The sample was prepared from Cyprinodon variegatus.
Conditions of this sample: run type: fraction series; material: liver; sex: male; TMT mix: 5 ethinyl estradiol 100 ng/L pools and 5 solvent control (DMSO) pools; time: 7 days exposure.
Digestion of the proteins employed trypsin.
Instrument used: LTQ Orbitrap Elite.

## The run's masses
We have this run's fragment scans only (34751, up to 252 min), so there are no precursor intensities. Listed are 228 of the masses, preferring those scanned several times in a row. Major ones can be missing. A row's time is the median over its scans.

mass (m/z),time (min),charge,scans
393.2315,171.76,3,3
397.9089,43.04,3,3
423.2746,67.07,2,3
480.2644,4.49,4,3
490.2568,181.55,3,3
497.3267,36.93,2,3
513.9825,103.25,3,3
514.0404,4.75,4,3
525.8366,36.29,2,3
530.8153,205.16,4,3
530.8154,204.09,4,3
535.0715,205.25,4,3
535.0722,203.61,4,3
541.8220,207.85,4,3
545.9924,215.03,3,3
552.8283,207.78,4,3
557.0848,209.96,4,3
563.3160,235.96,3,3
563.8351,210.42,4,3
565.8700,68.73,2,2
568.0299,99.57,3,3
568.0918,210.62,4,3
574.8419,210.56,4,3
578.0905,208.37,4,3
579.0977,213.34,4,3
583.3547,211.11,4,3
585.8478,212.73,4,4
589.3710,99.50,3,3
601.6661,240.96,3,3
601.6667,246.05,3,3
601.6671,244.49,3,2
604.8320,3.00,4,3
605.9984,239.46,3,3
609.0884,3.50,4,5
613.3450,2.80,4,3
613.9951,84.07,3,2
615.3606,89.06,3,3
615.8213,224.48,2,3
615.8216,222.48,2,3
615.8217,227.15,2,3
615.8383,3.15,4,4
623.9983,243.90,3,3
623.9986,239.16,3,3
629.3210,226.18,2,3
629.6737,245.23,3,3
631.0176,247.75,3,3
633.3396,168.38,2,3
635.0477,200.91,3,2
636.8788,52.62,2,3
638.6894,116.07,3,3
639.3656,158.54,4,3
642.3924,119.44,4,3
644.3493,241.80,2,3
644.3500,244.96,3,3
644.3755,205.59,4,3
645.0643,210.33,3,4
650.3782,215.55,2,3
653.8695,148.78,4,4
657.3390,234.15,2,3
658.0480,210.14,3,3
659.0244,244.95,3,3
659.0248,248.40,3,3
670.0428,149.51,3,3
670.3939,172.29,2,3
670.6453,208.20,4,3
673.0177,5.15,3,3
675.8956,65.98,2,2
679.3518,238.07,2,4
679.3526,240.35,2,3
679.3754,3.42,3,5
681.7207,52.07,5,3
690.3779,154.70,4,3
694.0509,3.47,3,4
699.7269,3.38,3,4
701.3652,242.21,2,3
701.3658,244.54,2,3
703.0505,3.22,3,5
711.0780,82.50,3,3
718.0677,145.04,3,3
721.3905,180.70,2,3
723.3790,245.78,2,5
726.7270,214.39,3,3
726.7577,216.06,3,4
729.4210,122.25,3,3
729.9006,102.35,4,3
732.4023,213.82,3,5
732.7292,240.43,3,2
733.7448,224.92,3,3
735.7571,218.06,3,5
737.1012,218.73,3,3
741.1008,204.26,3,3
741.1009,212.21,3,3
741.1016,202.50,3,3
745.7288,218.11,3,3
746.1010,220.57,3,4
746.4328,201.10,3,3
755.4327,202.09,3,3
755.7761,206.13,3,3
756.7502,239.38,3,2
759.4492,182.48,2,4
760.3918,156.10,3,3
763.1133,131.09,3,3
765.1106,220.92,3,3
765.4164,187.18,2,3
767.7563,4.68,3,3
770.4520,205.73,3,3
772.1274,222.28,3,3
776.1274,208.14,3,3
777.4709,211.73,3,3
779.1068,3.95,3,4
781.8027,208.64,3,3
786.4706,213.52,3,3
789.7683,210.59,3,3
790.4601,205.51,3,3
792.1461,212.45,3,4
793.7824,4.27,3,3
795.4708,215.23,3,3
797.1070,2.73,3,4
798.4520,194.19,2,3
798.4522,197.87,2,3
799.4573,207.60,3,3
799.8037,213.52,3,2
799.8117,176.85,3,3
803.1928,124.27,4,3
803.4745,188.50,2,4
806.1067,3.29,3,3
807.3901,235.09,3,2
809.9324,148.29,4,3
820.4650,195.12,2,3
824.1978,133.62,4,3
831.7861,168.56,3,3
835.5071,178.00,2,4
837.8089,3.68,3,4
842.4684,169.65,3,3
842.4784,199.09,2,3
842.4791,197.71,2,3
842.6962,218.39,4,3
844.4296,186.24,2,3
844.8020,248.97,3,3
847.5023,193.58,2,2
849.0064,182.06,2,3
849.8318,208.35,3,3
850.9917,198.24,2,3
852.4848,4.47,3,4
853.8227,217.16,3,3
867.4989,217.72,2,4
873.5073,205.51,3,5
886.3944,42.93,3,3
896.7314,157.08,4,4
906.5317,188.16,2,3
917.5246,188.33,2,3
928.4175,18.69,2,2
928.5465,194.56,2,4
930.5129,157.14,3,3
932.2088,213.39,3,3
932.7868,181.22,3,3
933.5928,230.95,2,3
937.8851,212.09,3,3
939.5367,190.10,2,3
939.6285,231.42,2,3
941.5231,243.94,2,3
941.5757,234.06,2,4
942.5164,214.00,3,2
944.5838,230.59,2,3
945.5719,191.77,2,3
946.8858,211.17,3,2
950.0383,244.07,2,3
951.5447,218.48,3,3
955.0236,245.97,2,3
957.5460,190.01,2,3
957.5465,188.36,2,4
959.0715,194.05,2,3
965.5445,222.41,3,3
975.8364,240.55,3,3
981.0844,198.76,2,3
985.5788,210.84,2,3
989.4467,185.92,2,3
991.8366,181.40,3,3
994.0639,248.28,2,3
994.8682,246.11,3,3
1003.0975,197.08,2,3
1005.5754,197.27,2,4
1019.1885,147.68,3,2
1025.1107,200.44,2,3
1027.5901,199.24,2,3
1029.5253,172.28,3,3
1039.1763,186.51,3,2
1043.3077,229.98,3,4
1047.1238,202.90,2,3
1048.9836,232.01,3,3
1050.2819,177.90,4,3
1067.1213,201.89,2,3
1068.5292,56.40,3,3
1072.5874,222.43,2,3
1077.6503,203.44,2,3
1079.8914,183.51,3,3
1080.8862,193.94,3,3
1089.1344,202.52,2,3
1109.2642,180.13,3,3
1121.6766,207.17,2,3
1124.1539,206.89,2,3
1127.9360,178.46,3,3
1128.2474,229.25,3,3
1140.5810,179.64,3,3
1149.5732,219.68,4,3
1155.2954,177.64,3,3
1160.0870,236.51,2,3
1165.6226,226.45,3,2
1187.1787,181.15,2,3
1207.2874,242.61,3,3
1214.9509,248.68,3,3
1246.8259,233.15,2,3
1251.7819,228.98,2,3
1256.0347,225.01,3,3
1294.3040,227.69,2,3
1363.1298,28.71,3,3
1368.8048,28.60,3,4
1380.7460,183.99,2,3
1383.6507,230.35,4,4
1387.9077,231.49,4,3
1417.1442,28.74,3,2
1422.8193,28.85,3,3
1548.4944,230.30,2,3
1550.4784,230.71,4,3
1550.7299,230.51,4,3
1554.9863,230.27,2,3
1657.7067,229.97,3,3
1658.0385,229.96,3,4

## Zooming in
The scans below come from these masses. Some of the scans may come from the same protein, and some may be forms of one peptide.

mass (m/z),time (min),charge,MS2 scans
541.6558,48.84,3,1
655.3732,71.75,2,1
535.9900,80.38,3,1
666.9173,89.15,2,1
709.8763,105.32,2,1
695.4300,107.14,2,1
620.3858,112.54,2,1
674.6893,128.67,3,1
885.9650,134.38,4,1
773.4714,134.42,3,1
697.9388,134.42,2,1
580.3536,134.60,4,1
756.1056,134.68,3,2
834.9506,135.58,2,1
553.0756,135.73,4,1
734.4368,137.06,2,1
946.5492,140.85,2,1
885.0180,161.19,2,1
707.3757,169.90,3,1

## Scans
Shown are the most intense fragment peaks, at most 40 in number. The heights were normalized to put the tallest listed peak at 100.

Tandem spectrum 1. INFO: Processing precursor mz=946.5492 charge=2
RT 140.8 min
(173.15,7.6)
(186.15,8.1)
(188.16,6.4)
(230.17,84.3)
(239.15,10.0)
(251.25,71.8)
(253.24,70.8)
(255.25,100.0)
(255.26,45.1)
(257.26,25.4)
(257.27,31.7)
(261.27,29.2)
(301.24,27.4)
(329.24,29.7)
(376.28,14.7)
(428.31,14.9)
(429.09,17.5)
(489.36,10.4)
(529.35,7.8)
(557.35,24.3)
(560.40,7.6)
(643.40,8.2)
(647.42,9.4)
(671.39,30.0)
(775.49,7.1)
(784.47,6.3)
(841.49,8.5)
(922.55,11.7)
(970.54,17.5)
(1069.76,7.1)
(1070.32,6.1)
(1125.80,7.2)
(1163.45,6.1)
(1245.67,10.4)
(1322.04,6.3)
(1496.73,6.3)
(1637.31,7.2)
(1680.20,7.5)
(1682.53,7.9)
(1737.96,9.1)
Ranking:
1) [TMT6plex]-VVENLGEFQSALK[TMT6plex] [confident, 99%]
Peaks accounted for:
- whole tag, 230.17
- a1+, 301.24
- b1+, 329.24
- y1+, 376.28
- b2+, 428.31
- y2+, 489.36
- a3+, 529.35
- b3+, 557.35
- y3+, 560.40
- a4+, 643.40
- y4+, 647.42
- b4+, 671.39
- y5+, 775.49
- b5+, 784.47
- b6+, 841.49
- y6+, 922.55
- b7+, 970.54
- b9+, 1245.67

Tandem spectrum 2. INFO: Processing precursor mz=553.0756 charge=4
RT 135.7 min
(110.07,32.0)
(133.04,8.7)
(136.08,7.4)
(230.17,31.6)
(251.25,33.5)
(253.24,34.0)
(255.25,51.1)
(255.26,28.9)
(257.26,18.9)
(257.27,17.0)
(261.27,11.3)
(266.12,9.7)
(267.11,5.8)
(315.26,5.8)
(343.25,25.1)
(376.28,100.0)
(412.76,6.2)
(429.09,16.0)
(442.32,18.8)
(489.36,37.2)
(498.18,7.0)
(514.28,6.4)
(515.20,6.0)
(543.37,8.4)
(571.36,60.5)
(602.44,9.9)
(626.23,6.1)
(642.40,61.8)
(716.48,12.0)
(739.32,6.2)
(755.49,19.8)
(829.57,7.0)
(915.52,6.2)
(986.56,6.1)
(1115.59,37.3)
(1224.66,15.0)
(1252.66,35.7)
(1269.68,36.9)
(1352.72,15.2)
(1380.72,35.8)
Ranking:
1) [TMT6plex]-LVEALC[Carbamidomethyl]AEHQINLIK[TMT6plex] [confident, 99%]
Peaks accounted for:
- imm(H), 110.07
- imm(C(cam)), 133.04
- whole tag, 230.17
- int(HQ), 266.12
- int(EH), 267.11
- a1+, 315.26
- b1+, 343.25
- y1+, 376.28
- b2+, 442.32
- y2+, 489.36
- int(C[Carbamidomethyl]AEH), 498.18
- a3+, 543.37
- b3+, 571.36
- y3+, 602.44
- b4+, 642.40
- y4+, 716.48
- b5+, 755.49
- y5+, 829.57
- b6+, 915.52
- b7+, 986.56
- b8+, 1115.59
- a9+, 1224.66
- b9+, 1252.66
- a10+, 1352.72
- b10+, 1380.72

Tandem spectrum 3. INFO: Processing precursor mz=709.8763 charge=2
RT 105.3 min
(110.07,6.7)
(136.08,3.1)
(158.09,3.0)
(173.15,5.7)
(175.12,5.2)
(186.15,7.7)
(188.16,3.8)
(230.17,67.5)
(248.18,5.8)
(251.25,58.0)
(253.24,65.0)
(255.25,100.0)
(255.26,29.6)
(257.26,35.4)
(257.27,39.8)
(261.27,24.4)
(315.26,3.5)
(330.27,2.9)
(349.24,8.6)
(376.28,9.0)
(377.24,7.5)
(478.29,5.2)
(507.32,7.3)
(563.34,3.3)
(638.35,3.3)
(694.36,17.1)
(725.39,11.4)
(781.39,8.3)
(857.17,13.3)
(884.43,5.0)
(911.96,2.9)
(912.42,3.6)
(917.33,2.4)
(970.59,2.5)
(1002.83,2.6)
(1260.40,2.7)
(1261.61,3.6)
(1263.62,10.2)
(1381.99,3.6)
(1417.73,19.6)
Ranking:
1) [TMT6plex]-FTTDSMMK[TMT6plex] [probable, 90%]
Peaks accounted for:
- whole tag, 230.17
- a1+, 349.24
- y1+, 376.28
- b1+, 377.24
- b2+, 478.29
- y2+, 507.32
- y3+, 638.35
- b4+, 694.36
- y4+, 725.39
- b5+, 781.39
- a6+, 884.43
- b6+, 912.42

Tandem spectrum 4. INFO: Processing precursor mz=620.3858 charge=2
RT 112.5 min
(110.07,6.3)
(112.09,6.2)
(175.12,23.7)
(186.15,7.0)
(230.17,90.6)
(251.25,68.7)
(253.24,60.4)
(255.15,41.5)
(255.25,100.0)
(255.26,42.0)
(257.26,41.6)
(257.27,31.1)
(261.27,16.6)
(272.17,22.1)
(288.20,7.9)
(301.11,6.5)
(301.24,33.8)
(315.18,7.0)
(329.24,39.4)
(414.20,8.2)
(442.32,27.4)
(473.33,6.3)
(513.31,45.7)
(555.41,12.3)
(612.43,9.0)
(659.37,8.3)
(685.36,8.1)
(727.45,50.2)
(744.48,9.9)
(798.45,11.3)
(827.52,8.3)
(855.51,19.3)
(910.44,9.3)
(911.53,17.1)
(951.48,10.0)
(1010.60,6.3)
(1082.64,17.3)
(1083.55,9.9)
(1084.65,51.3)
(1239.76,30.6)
Ranking:
1) [TMT6plex]-VLLGDQLPR [confident, 99%]
Peaks accounted for:
- imm(R-NH3), 112.09
- y1+, 175.12
- whole tag, 230.17
- y2-NH3+, 255.15
- y2+, 272.17
- int(GDQ), 301.11
- a1+, 301.24
- b1+, 329.24
- int(LGDQ), 414.20
- b2+, 442.32
- y4+, 513.31
- b3+, 555.41
- b4+, 612.43
- y6+, 685.36
- b5+, 727.45
- y7+, 798.45
- a6+, 827.52
- b6+, 855.51
- y8+, 911.53
- prec+, 1239.76

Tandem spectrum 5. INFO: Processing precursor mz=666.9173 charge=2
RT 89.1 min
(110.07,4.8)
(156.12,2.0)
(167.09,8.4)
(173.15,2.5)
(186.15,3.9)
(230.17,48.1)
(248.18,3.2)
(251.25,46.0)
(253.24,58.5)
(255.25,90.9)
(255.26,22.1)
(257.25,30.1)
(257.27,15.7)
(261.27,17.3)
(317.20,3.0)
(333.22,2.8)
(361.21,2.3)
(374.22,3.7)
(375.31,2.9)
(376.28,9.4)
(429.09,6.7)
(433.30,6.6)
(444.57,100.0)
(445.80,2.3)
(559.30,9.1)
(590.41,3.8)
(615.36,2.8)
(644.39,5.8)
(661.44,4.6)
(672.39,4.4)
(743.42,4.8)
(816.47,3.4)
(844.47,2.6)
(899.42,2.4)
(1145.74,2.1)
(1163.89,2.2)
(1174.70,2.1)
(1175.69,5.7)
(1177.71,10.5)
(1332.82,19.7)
Ranking:
1) [TMT6plex]-SGANLATLK[TMT6plex] [probable, 90%]
Peaks accounted for:
- whole tag, 230.17
- b1+, 317.20
- b2+, 374.22
- y1+, 376.28
- b4+, 559.30
- y3+, 590.41
- a5+, 644.39
- y4+, 661.44
- b5+, 672.39
- b6+, 743.42
- a7+, 816.47
- b7+, 844.47
- prec+, 1332.82

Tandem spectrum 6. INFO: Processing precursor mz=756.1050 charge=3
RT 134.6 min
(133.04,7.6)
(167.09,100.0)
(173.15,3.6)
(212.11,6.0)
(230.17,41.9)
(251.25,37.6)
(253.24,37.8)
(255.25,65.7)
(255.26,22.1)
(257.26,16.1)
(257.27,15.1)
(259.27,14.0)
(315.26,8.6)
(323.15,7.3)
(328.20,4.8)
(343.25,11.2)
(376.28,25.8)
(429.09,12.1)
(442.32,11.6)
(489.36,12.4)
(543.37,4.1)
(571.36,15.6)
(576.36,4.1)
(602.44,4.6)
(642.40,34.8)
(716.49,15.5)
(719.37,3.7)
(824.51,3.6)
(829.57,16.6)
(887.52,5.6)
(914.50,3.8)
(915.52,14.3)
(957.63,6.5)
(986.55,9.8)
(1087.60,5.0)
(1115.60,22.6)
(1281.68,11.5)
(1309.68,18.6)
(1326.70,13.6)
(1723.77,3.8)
Against scan 2, this peptide measures about 57.02 Da heavier. Shared peaks include that scan's b6+, b7+, b8+, y1+, y2+, y3+, y4+ and y5+. Moved by the same mass: scan 2's b9+ to 1309.68.
Ranking:
1) [TMT6plex]-LVEALC[Carbamidomethyl]AEH[Carbamidomethyl]QINLIK[TMT6plex] [probable, 90%]
Peaks accounted for:
- imm(C(cam)), 133.04
- whole tag, 230.17
- a1+, 315.26
- b1+, 343.25
- y1+, 376.28
- b2+, 442.32
- y2+, 489.36
- a3+, 543.37
- b3+, 571.36
- y7++, 576.36
- y3+, 602.44
- b4+, 642.40
- y4+, 716.49
- b10++, 719.37
- y5+, 829.57
- a6+, 887.52
- b6+, 915.52
- y6+, 957.63
- b7+, 986.55
- a8+, 1087.60
- b8+, 1115.60
- a9+, 1281.68
- b9+, 1309.68

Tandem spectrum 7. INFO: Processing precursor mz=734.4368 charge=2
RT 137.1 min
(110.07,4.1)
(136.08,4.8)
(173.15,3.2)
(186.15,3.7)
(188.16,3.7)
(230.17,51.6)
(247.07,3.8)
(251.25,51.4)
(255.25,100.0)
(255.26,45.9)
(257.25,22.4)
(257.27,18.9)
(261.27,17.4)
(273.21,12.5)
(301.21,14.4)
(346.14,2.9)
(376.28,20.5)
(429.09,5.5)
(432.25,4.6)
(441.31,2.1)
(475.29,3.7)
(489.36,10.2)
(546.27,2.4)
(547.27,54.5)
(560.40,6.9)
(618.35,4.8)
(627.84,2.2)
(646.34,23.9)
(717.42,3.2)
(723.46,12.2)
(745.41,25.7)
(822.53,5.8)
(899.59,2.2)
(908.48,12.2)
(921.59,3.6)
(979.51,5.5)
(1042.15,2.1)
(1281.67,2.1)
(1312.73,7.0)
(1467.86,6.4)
Ranking:
1) [TMT6plex]-AMDVVYALK[TMT6plex] [confident, 99%]
Peaks accounted for:
- imm(Y), 136.08
- whole tag, 230.17
- a1+, 273.21
- b1+, 301.21
- int(MDV), 346.14
- y1+, 376.28
- b2+, 432.25
- y2+, 489.36
- b3+, 547.27
- y3+, 560.40
- a4+, 618.35
- b4+, 646.34
- a5+, 717.42
- y4+, 723.46
- b5+, 745.41
- y5+, 822.53
- b6+, 908.48
- y6+, 921.59
- b7+, 979.51
- prec+, 1467.86

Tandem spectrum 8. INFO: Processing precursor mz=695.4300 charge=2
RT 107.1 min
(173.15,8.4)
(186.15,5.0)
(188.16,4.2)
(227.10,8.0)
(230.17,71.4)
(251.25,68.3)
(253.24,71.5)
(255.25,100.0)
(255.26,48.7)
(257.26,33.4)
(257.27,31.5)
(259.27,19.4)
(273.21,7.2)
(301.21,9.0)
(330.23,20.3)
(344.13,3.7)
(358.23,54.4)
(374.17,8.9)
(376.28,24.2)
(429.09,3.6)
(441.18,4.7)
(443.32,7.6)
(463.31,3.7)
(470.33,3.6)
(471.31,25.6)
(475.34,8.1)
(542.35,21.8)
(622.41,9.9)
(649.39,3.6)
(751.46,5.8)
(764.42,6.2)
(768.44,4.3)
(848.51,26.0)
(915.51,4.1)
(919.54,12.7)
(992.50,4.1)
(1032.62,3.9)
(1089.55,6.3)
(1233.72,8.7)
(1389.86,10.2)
Ranking:
1) [TMT6plex]-QIAPEFVK[TMT6plex] [confident, 99%]
Peaks accounted for:
- whole tag, 230.17
- a1+, 330.23
- b1+, 358.23
- int(PEF), 374.17
- y1+, 376.28
- a2+, 443.32
- b2+, 471.31
- y2+, 475.34
- b3+, 542.35
- y3+, 622.41
- y4+, 751.46
- b5+, 768.44
- y5+, 848.51
- b6+, 915.51
- y6+, 919.54

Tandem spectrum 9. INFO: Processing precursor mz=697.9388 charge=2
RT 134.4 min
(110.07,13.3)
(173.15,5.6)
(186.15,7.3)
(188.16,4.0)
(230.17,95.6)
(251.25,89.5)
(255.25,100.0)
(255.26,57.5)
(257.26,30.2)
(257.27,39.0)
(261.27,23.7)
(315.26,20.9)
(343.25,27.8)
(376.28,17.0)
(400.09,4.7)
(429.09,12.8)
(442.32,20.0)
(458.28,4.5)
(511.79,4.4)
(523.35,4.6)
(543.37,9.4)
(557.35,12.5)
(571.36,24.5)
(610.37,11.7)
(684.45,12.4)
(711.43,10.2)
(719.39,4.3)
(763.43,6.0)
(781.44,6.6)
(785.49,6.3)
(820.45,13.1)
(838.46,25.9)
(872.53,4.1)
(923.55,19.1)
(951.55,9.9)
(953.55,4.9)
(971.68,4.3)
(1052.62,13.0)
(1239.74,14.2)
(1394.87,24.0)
Ranking:
1) [TMT6plex]-IVELTSFK[TMT6plex] [confident, 99%]
Peaks accounted for:
- whole tag, 230.17
- a1+, 315.26
- b1+, 343.25
- y1+, 376.28
- b2+, 442.32
- y2+, 523.35
- a3+, 543.37
- b3+, 571.36
- y3+, 610.37
- b4+, 684.45
- y4+, 711.43
- b5+, 785.49
- b6+, 872.53
- y6+, 953.55
- y7+, 1052.62
- prec+, 1394.87

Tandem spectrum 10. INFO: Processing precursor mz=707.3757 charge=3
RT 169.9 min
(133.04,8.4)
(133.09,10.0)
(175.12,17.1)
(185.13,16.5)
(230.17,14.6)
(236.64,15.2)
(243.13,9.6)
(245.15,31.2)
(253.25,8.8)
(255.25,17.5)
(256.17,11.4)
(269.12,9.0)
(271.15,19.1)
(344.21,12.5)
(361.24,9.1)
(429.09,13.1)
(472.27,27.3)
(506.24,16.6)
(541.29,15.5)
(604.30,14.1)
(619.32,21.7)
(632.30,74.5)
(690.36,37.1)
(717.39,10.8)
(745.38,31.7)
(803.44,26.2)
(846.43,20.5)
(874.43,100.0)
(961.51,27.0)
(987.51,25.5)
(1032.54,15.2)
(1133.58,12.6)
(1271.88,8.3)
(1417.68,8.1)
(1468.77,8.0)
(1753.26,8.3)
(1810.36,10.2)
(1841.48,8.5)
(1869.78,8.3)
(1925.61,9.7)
Ranking:
1) [TMT6plex]-NQC[Carbamidomethyl]LELTASALALAMER [confident, 99%]
Peaks accounted for:
- imm(C(cam)), 133.04
- y1+, 175.12
- int(AL), 185.13
- whole tag, 230.17
- int(LE), 243.13
- int(ALA), 256.17
- b1+, 344.21
- b2+, 472.27
- y4+, 506.24
- a3+, 604.30
- y5+, 619.32
- b3+, 632.30
- y6+, 690.36
- a4+, 717.39
- b4+, 745.38
- y7+, 803.44
- a5+, 846.43
- b5+, 874.43
- y9+, 961.51
- b6+, 987.51
- y10+, 1032.54
- y11+, 1133.58

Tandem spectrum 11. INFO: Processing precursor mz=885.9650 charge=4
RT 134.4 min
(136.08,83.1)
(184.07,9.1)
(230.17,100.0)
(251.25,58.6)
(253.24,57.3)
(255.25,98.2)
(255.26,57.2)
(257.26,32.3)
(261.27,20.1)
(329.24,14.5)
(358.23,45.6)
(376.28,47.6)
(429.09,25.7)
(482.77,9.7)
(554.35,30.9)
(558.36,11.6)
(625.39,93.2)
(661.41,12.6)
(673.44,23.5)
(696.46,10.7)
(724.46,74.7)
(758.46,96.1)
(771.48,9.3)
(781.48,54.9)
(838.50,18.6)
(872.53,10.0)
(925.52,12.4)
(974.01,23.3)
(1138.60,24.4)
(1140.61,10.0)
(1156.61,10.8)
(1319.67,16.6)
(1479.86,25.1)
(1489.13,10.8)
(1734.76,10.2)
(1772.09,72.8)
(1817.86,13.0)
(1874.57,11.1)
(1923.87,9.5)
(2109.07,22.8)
Ranking:
1) [TMT6plex]-QPVAVGGSGSSYIYGYMDSNYK[TMT6plex]PGLDK[TMT6plex] [confident, 99%]
Peaks accounted for:
- imm(Y), 136.08
- whole tag, 230.17
- b1+, 358.23
- y1+, 376.28
- b3+, 554.35
- y6++, 558.36
- b4+, 625.39
- y4+, 661.41
- a5+, 696.46
- b5+, 724.46
- y5+, 758.46
- b6+, 781.48
- b7+, 838.50
- b8+, 925.52
- b11-H2O+, 1138.60
- b11+, 1156.61
- b12+, 1319.67
- y9+, 1479.86
- y14+, 2109.07

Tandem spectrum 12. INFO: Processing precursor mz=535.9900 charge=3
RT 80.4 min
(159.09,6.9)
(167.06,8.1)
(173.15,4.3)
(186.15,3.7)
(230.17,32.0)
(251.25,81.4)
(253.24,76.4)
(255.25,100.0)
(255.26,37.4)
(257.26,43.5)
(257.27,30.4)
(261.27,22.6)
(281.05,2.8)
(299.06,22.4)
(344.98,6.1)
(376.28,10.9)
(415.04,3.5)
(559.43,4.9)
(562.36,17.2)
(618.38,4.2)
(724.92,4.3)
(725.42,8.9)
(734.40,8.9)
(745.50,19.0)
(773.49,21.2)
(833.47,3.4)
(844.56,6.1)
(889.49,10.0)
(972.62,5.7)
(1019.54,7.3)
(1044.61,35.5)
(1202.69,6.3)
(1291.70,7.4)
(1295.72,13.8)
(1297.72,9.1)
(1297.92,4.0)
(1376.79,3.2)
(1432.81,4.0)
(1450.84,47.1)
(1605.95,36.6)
Ranking:
1) [TMT6plex]-K[TMT6plex]GEVGDWK[TMT6plex] [confident, 99%]
Peaks accounted for:
- imm(W), 159.09
- whole tag, 230.17
- y1+, 376.28
- a1+, 559.43
- y2+, 562.36
- y4+, 734.40
- a3+, 745.50
- b3+, 773.49
- y5+, 833.47
- y7+, 1019.54
- b6+, 1044.61
- prec+, 1605.95

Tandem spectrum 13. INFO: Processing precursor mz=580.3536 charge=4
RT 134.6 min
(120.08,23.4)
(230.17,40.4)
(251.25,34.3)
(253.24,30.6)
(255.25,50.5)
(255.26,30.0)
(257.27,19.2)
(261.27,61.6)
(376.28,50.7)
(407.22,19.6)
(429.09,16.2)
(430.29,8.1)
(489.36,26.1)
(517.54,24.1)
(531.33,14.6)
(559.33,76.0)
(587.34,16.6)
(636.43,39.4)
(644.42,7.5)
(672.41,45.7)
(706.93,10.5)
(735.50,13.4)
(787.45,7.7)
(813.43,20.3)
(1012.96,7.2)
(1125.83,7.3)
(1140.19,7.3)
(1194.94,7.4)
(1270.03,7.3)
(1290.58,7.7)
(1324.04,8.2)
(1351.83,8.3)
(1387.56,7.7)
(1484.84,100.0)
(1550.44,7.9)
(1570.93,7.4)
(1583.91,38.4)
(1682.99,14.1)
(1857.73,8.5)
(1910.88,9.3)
Ranking:
1) [TMT6plex]-LSELPENK[TMT6plex]DVVFLK[TMT6plex] [confident, 99%]
Peaks accounted for:
- imm(F), 120.08
- whole tag, 230.17
- y1+, 376.28
- b2+, 430.29
- y2+, 489.36
- a3+, 531.33
- b3+, 559.33
- int(NK[TMT6plex]D), 587.34
- y3+, 636.43
- a4+, 644.42
- b4+, 672.41
- y4+, 735.50
- int(PENK[TMT6plex]D), 813.43
- b9+, 1484.84
- b10+, 1583.91
- b11+, 1682.99

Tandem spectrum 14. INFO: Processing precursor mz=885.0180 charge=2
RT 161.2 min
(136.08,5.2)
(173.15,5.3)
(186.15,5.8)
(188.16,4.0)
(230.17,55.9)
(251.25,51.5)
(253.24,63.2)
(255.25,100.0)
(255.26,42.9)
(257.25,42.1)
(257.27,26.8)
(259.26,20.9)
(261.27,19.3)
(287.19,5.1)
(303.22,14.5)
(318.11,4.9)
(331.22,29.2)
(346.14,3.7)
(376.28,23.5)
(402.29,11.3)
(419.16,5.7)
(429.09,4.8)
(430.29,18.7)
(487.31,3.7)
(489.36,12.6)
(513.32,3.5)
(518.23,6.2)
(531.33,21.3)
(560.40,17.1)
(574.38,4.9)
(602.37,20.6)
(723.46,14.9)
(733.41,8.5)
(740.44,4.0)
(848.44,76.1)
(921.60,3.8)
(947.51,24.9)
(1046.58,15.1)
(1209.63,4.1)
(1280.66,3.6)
Compared with scan 7, the neutral mass is about 301.16 Da heavier. The peaks in common include scan 7's y1+, y2+, y3+, y4+ and y6+. Shifted by that mass: scan 7's b1+ to 602.37 (b4+ here), b2+ to 733.41 (b5+ here), b3+ to 848.44 (b6+ here), b4+ to 947.51 (b7+ here), b5+ to 1046.58 (b8+ here).
Ranking:
1) [TMT6plex]-TVTAMDVVYALK[TMT6plex] [confident, 99%]
Peaks accounted for:
- imm(Y), 136.08
- whole tag, 230.17
- a1+, 303.22
- int(AMD), 318.11
- b1+, 331.22
- int(MDV), 346.14
- y1+, 376.28
- a2+, 402.29
- int(TAMD), 419.16
- b2+, 430.29
- y2+, 489.36
- b3-H2O+, 513.32
- b3+, 531.33
- y3+, 560.40
- a4+, 574.38
- b4+, 602.37
- y4+, 723.46
- b5+, 733.41
- b6+, 848.44
- y6+, 921.60
- b7+, 947.51
- b8+, 1046.58
- b10+, 1280.66

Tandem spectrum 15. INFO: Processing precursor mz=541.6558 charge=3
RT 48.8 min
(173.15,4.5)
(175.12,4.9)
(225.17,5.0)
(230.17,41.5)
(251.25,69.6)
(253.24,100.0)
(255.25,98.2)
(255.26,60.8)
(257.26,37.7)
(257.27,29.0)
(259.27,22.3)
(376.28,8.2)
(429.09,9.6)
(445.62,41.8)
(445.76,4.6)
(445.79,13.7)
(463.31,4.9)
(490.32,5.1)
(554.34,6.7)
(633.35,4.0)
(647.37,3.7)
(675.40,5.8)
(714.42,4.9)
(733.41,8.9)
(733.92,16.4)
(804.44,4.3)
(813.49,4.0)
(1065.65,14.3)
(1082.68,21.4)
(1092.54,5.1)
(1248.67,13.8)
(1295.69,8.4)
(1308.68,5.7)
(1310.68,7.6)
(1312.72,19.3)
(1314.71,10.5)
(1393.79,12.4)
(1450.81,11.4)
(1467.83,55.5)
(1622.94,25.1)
Ranking:
1) [TMT6plex]-TMK[TMT6plex]ENANK[TMT6plex] [probable, 90%]
Peaks accounted for:
- whole tag, 230.17
- y1+, 376.28
- y2+, 490.32
- y4+, 675.40
- y5+, 804.44
- prec+, 1622.94

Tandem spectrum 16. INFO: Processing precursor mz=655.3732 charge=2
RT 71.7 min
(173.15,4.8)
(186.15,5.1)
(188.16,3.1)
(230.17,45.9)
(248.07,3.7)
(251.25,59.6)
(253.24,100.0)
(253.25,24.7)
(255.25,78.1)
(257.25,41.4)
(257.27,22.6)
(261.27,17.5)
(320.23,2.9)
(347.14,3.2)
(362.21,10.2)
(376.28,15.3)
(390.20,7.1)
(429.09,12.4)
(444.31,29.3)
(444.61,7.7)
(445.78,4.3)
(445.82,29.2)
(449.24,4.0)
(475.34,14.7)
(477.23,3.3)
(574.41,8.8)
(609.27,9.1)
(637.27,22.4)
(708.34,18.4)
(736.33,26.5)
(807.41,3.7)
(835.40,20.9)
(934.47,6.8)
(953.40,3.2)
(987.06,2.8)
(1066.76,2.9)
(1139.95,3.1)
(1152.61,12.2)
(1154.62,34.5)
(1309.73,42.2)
Ranking:
1) [TMT6plex]-C[Carbamidomethyl]SC[Carbamidomethyl]VVVK[TMT6plex] [confident, 99%]
Peaks accounted for:
- whole tag, 230.17
- a1+, 362.21
- y1+, 376.28
- b1+, 390.20
- a2+, 449.24
- y2+, 475.34
- b2+, 477.23
- y3+, 574.41
- a3+, 609.27
- b3+, 637.27
- a4+, 708.34
- b4+, 736.33
- a5+, 807.41
- b5+, 835.40
- b6+, 934.47
- prec+, 1309.73

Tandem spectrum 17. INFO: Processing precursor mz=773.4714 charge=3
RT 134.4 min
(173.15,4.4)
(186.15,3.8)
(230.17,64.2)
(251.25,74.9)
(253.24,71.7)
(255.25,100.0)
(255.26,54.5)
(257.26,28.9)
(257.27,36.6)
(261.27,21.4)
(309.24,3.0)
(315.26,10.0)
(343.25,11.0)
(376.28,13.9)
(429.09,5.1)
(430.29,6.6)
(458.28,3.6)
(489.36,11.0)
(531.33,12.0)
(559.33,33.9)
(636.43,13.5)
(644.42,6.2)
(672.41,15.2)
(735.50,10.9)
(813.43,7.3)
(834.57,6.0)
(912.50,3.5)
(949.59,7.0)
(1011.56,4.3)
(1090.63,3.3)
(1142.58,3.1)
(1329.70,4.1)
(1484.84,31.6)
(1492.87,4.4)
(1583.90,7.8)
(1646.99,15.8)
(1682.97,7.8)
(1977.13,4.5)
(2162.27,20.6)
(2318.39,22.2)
Same neutral mass as scan 13, at another charge and at about the same time. Shared peaks include that scan's b4+, b9+, b10+, b11+, y1+, y2+, y3+ and y4+.
Ranking:
1) [TMT6plex]-LSELPENK[TMT6plex]DVVFLK[TMT6plex] [confident, 99%]
Peaks accounted for:
- whole tag, 230.17
- a1+, 315.26
- b1+, 343.25
- y1+, 376.28
- b2+, 430.29
- y2+, 489.36
- a3+, 531.33
- b3+, 559.33
- y3+, 636.43
- a4+, 644.42
- b4+, 672.41
- y4+, 735.50
- int(PENK[TMT6plex]D), 813.43
- y5+, 834.57
- int(PENK[TMT6plex]DV), 912.50
- y6+, 949.59
- b9+, 1484.84
- b10+, 1583.90
- y10+, 1646.99
- b11+, 1682.97
- prec+, 2318.39

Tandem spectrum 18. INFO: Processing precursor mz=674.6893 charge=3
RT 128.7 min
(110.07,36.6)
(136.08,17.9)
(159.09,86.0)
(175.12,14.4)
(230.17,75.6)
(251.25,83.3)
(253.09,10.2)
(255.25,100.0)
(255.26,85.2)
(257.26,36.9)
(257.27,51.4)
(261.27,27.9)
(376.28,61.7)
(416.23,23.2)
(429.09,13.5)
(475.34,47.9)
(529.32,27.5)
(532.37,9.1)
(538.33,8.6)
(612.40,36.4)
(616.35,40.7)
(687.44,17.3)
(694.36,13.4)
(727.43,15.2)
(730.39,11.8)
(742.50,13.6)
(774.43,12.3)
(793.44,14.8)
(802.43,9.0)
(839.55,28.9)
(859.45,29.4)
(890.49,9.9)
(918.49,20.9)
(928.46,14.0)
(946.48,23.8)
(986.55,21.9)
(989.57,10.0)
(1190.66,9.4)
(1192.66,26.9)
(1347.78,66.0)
Ranking:
1) [TMT6plex]-GELSWGSWYDHVK[TMT6plex] [confident, 99%]
Peaks accounted for:
- imm(H), 110.07
- imm(Y), 136.08
- imm(W), 159.09
- whole tag, 230.17
- y1+, 376.28
- b2+, 416.23
- y2+, 475.34
- b3+, 529.32
- y3+, 612.40
- b4+, 616.35
- y4+, 727.43
- a5+, 774.43
- b5+, 802.43
- b6+, 859.45
- y5+, 890.49
- a7+, 918.49
- b7+, 946.48

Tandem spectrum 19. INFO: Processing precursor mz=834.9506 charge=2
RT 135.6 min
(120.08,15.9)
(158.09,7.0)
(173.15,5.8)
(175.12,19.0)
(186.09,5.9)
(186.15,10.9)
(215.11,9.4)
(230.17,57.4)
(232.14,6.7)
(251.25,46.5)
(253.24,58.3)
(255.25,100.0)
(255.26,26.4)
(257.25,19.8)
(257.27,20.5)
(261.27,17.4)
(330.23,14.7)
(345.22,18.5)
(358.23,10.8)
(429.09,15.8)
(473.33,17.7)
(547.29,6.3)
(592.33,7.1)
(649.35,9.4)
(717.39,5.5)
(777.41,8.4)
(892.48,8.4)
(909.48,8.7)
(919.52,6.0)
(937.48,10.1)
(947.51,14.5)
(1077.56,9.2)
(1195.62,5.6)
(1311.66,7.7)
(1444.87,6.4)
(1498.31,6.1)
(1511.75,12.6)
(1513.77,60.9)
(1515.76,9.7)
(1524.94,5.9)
Ranking:
1) [TMT6plex]-QSFGQGLFTEIGR [confident, 99%]
Peaks accounted for:
- imm(F), 120.08
- y1-NH3+, 158.09
- y1+, 175.12
- y2-NH3+, 215.11
- whole tag, 230.17
- y2+, 232.14
- a1+, 330.23
- y3+, 345.22
- b1+, 358.23
- b3+, 592.33
- b4+, 649.35
- b5+, 777.41
- y8+, 892.48
- a7+, 919.52
- b7+, 947.51
- y10+, 1077.56
- b9+, 1195.62
- y12+, 1311.66

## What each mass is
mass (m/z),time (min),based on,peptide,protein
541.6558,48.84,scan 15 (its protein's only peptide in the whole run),[TMT6plex]-TMK[TMT6plex]ENANK[TMT6plex],MTAP (rests on one peptide)
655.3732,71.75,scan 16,[TMT6plex]-C[Carbamidomethyl]SC[Carbamidomethyl]VVVK[TMT6plex],40S ribosomal protein S12 (A0A3Q2D9Z4)
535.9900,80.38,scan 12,[TMT6plex]-K[TMT6plex]GEVGDWK[TMT6plex],Sulfotransferase (A0A3Q2E8V0)
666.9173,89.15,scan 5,[TMT6plex]-SGANLATLK[TMT6plex],Thioredoxin (A0A3Q2D297)
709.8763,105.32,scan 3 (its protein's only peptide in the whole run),[TMT6plex]-FTTDSMMK[TMT6plex],Gap junction protein (A0A3Q2DI72) (rests on one peptide)
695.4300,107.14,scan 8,[TMT6plex]-QIAPEFVK[TMT6plex],Thioredoxin (A0A3Q2D297)
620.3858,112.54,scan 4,[TMT6plex]-VLLGDQLPR,Proteasome subunit beta (A0A3Q2D7G2)
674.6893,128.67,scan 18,[TMT6plex]-GELSWGSWYDHVK[TMT6plex],Sulfotransferase (A0A3Q2E8V0)
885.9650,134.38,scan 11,[TMT6plex]-QPVAVGGSGSSYIYGYMDSNYK[TMT6plex]PGLDK[TMT6plex],Proteasome subunit beta (A0A3Q2D7G2)
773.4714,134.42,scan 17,[TMT6plex]-LSELPENK[TMT6plex]DVVFLK[TMT6plex],Thioredoxin (A0A3Q2D297)
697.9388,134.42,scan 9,[TMT6plex]-IVELTSFK[TMT6plex],Sulfotransferase (A0A3Q2E8V0)
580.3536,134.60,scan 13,[TMT6plex]-LSELPENK[TMT6plex]DVVFLK[TMT6plex],Thioredoxin (A0A3Q2D297)
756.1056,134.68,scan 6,[TMT6plex]-LVEALC[Carbamidomethyl]AEH[Carbamidomethyl]QINLIK[TMT6plex],40S ribosomal protein S12 (A0A3Q2D9Z4)
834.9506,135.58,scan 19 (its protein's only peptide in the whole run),[TMT6plex]-QSFGQGLFTEIGR,CD209 antigen-like protein C (A0A3Q2DIJ8) (rests on one peptide)
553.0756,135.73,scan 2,[TMT6plex]-LVEALC[Carbamidomethyl]AEHQINLIK[TMT6plex],40S ribosomal protein S12 (A0A3Q2D9Z4)
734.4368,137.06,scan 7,[TMT6plex]-AMDVVYALK[TMT6plex],Histone H4 (A0A3Q2CYS5)
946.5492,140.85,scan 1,[TMT6plex]-VVENLGEFQSALK[TMT6plex],Thioredoxin (A0A3Q2D297)
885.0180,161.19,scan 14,[TMT6plex]-TVTAMDVVYALK[TMT6plex],Histone H4 (A0A3Q2CYS5)
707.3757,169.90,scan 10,[TMT6plex]-NQC[Carbamidomethyl]LELTASALALAMER,Proteasome subunit beta (A0A3Q2D7G2)

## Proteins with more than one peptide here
- Scans 1, 5, 8, 13 and 17: 4 peptides of Thioredoxin (A0A3Q2D297). These scans cover residues 4-16, 37-58 and 92-100 of its 107 residues.
- Scans 2, 6 and 16: 2 peptides of 40S ribosomal protein S12 (A0A3Q2D9Z4). These scans cover residues 119-133 and 161-167 of its 187 residues.
- Scans 4, 10 and 11: 3 peptides of Proteasome subunit beta (A0A3Q2D7G2). These scans cover residues 156-199 and 221-229 of its 233 residues.
- Scans 7 and 14: 2 peptides of Histone H4 (A0A3Q2CYS5). These scans cover residues 81-92 of its 103 residues.
- Scans 9, 12 and 18: 3 peptides of Sulfotransferase (A0A3Q2E8V0). These scans cover residues 179-191, 237-244 and 272-279 of its 309 residues.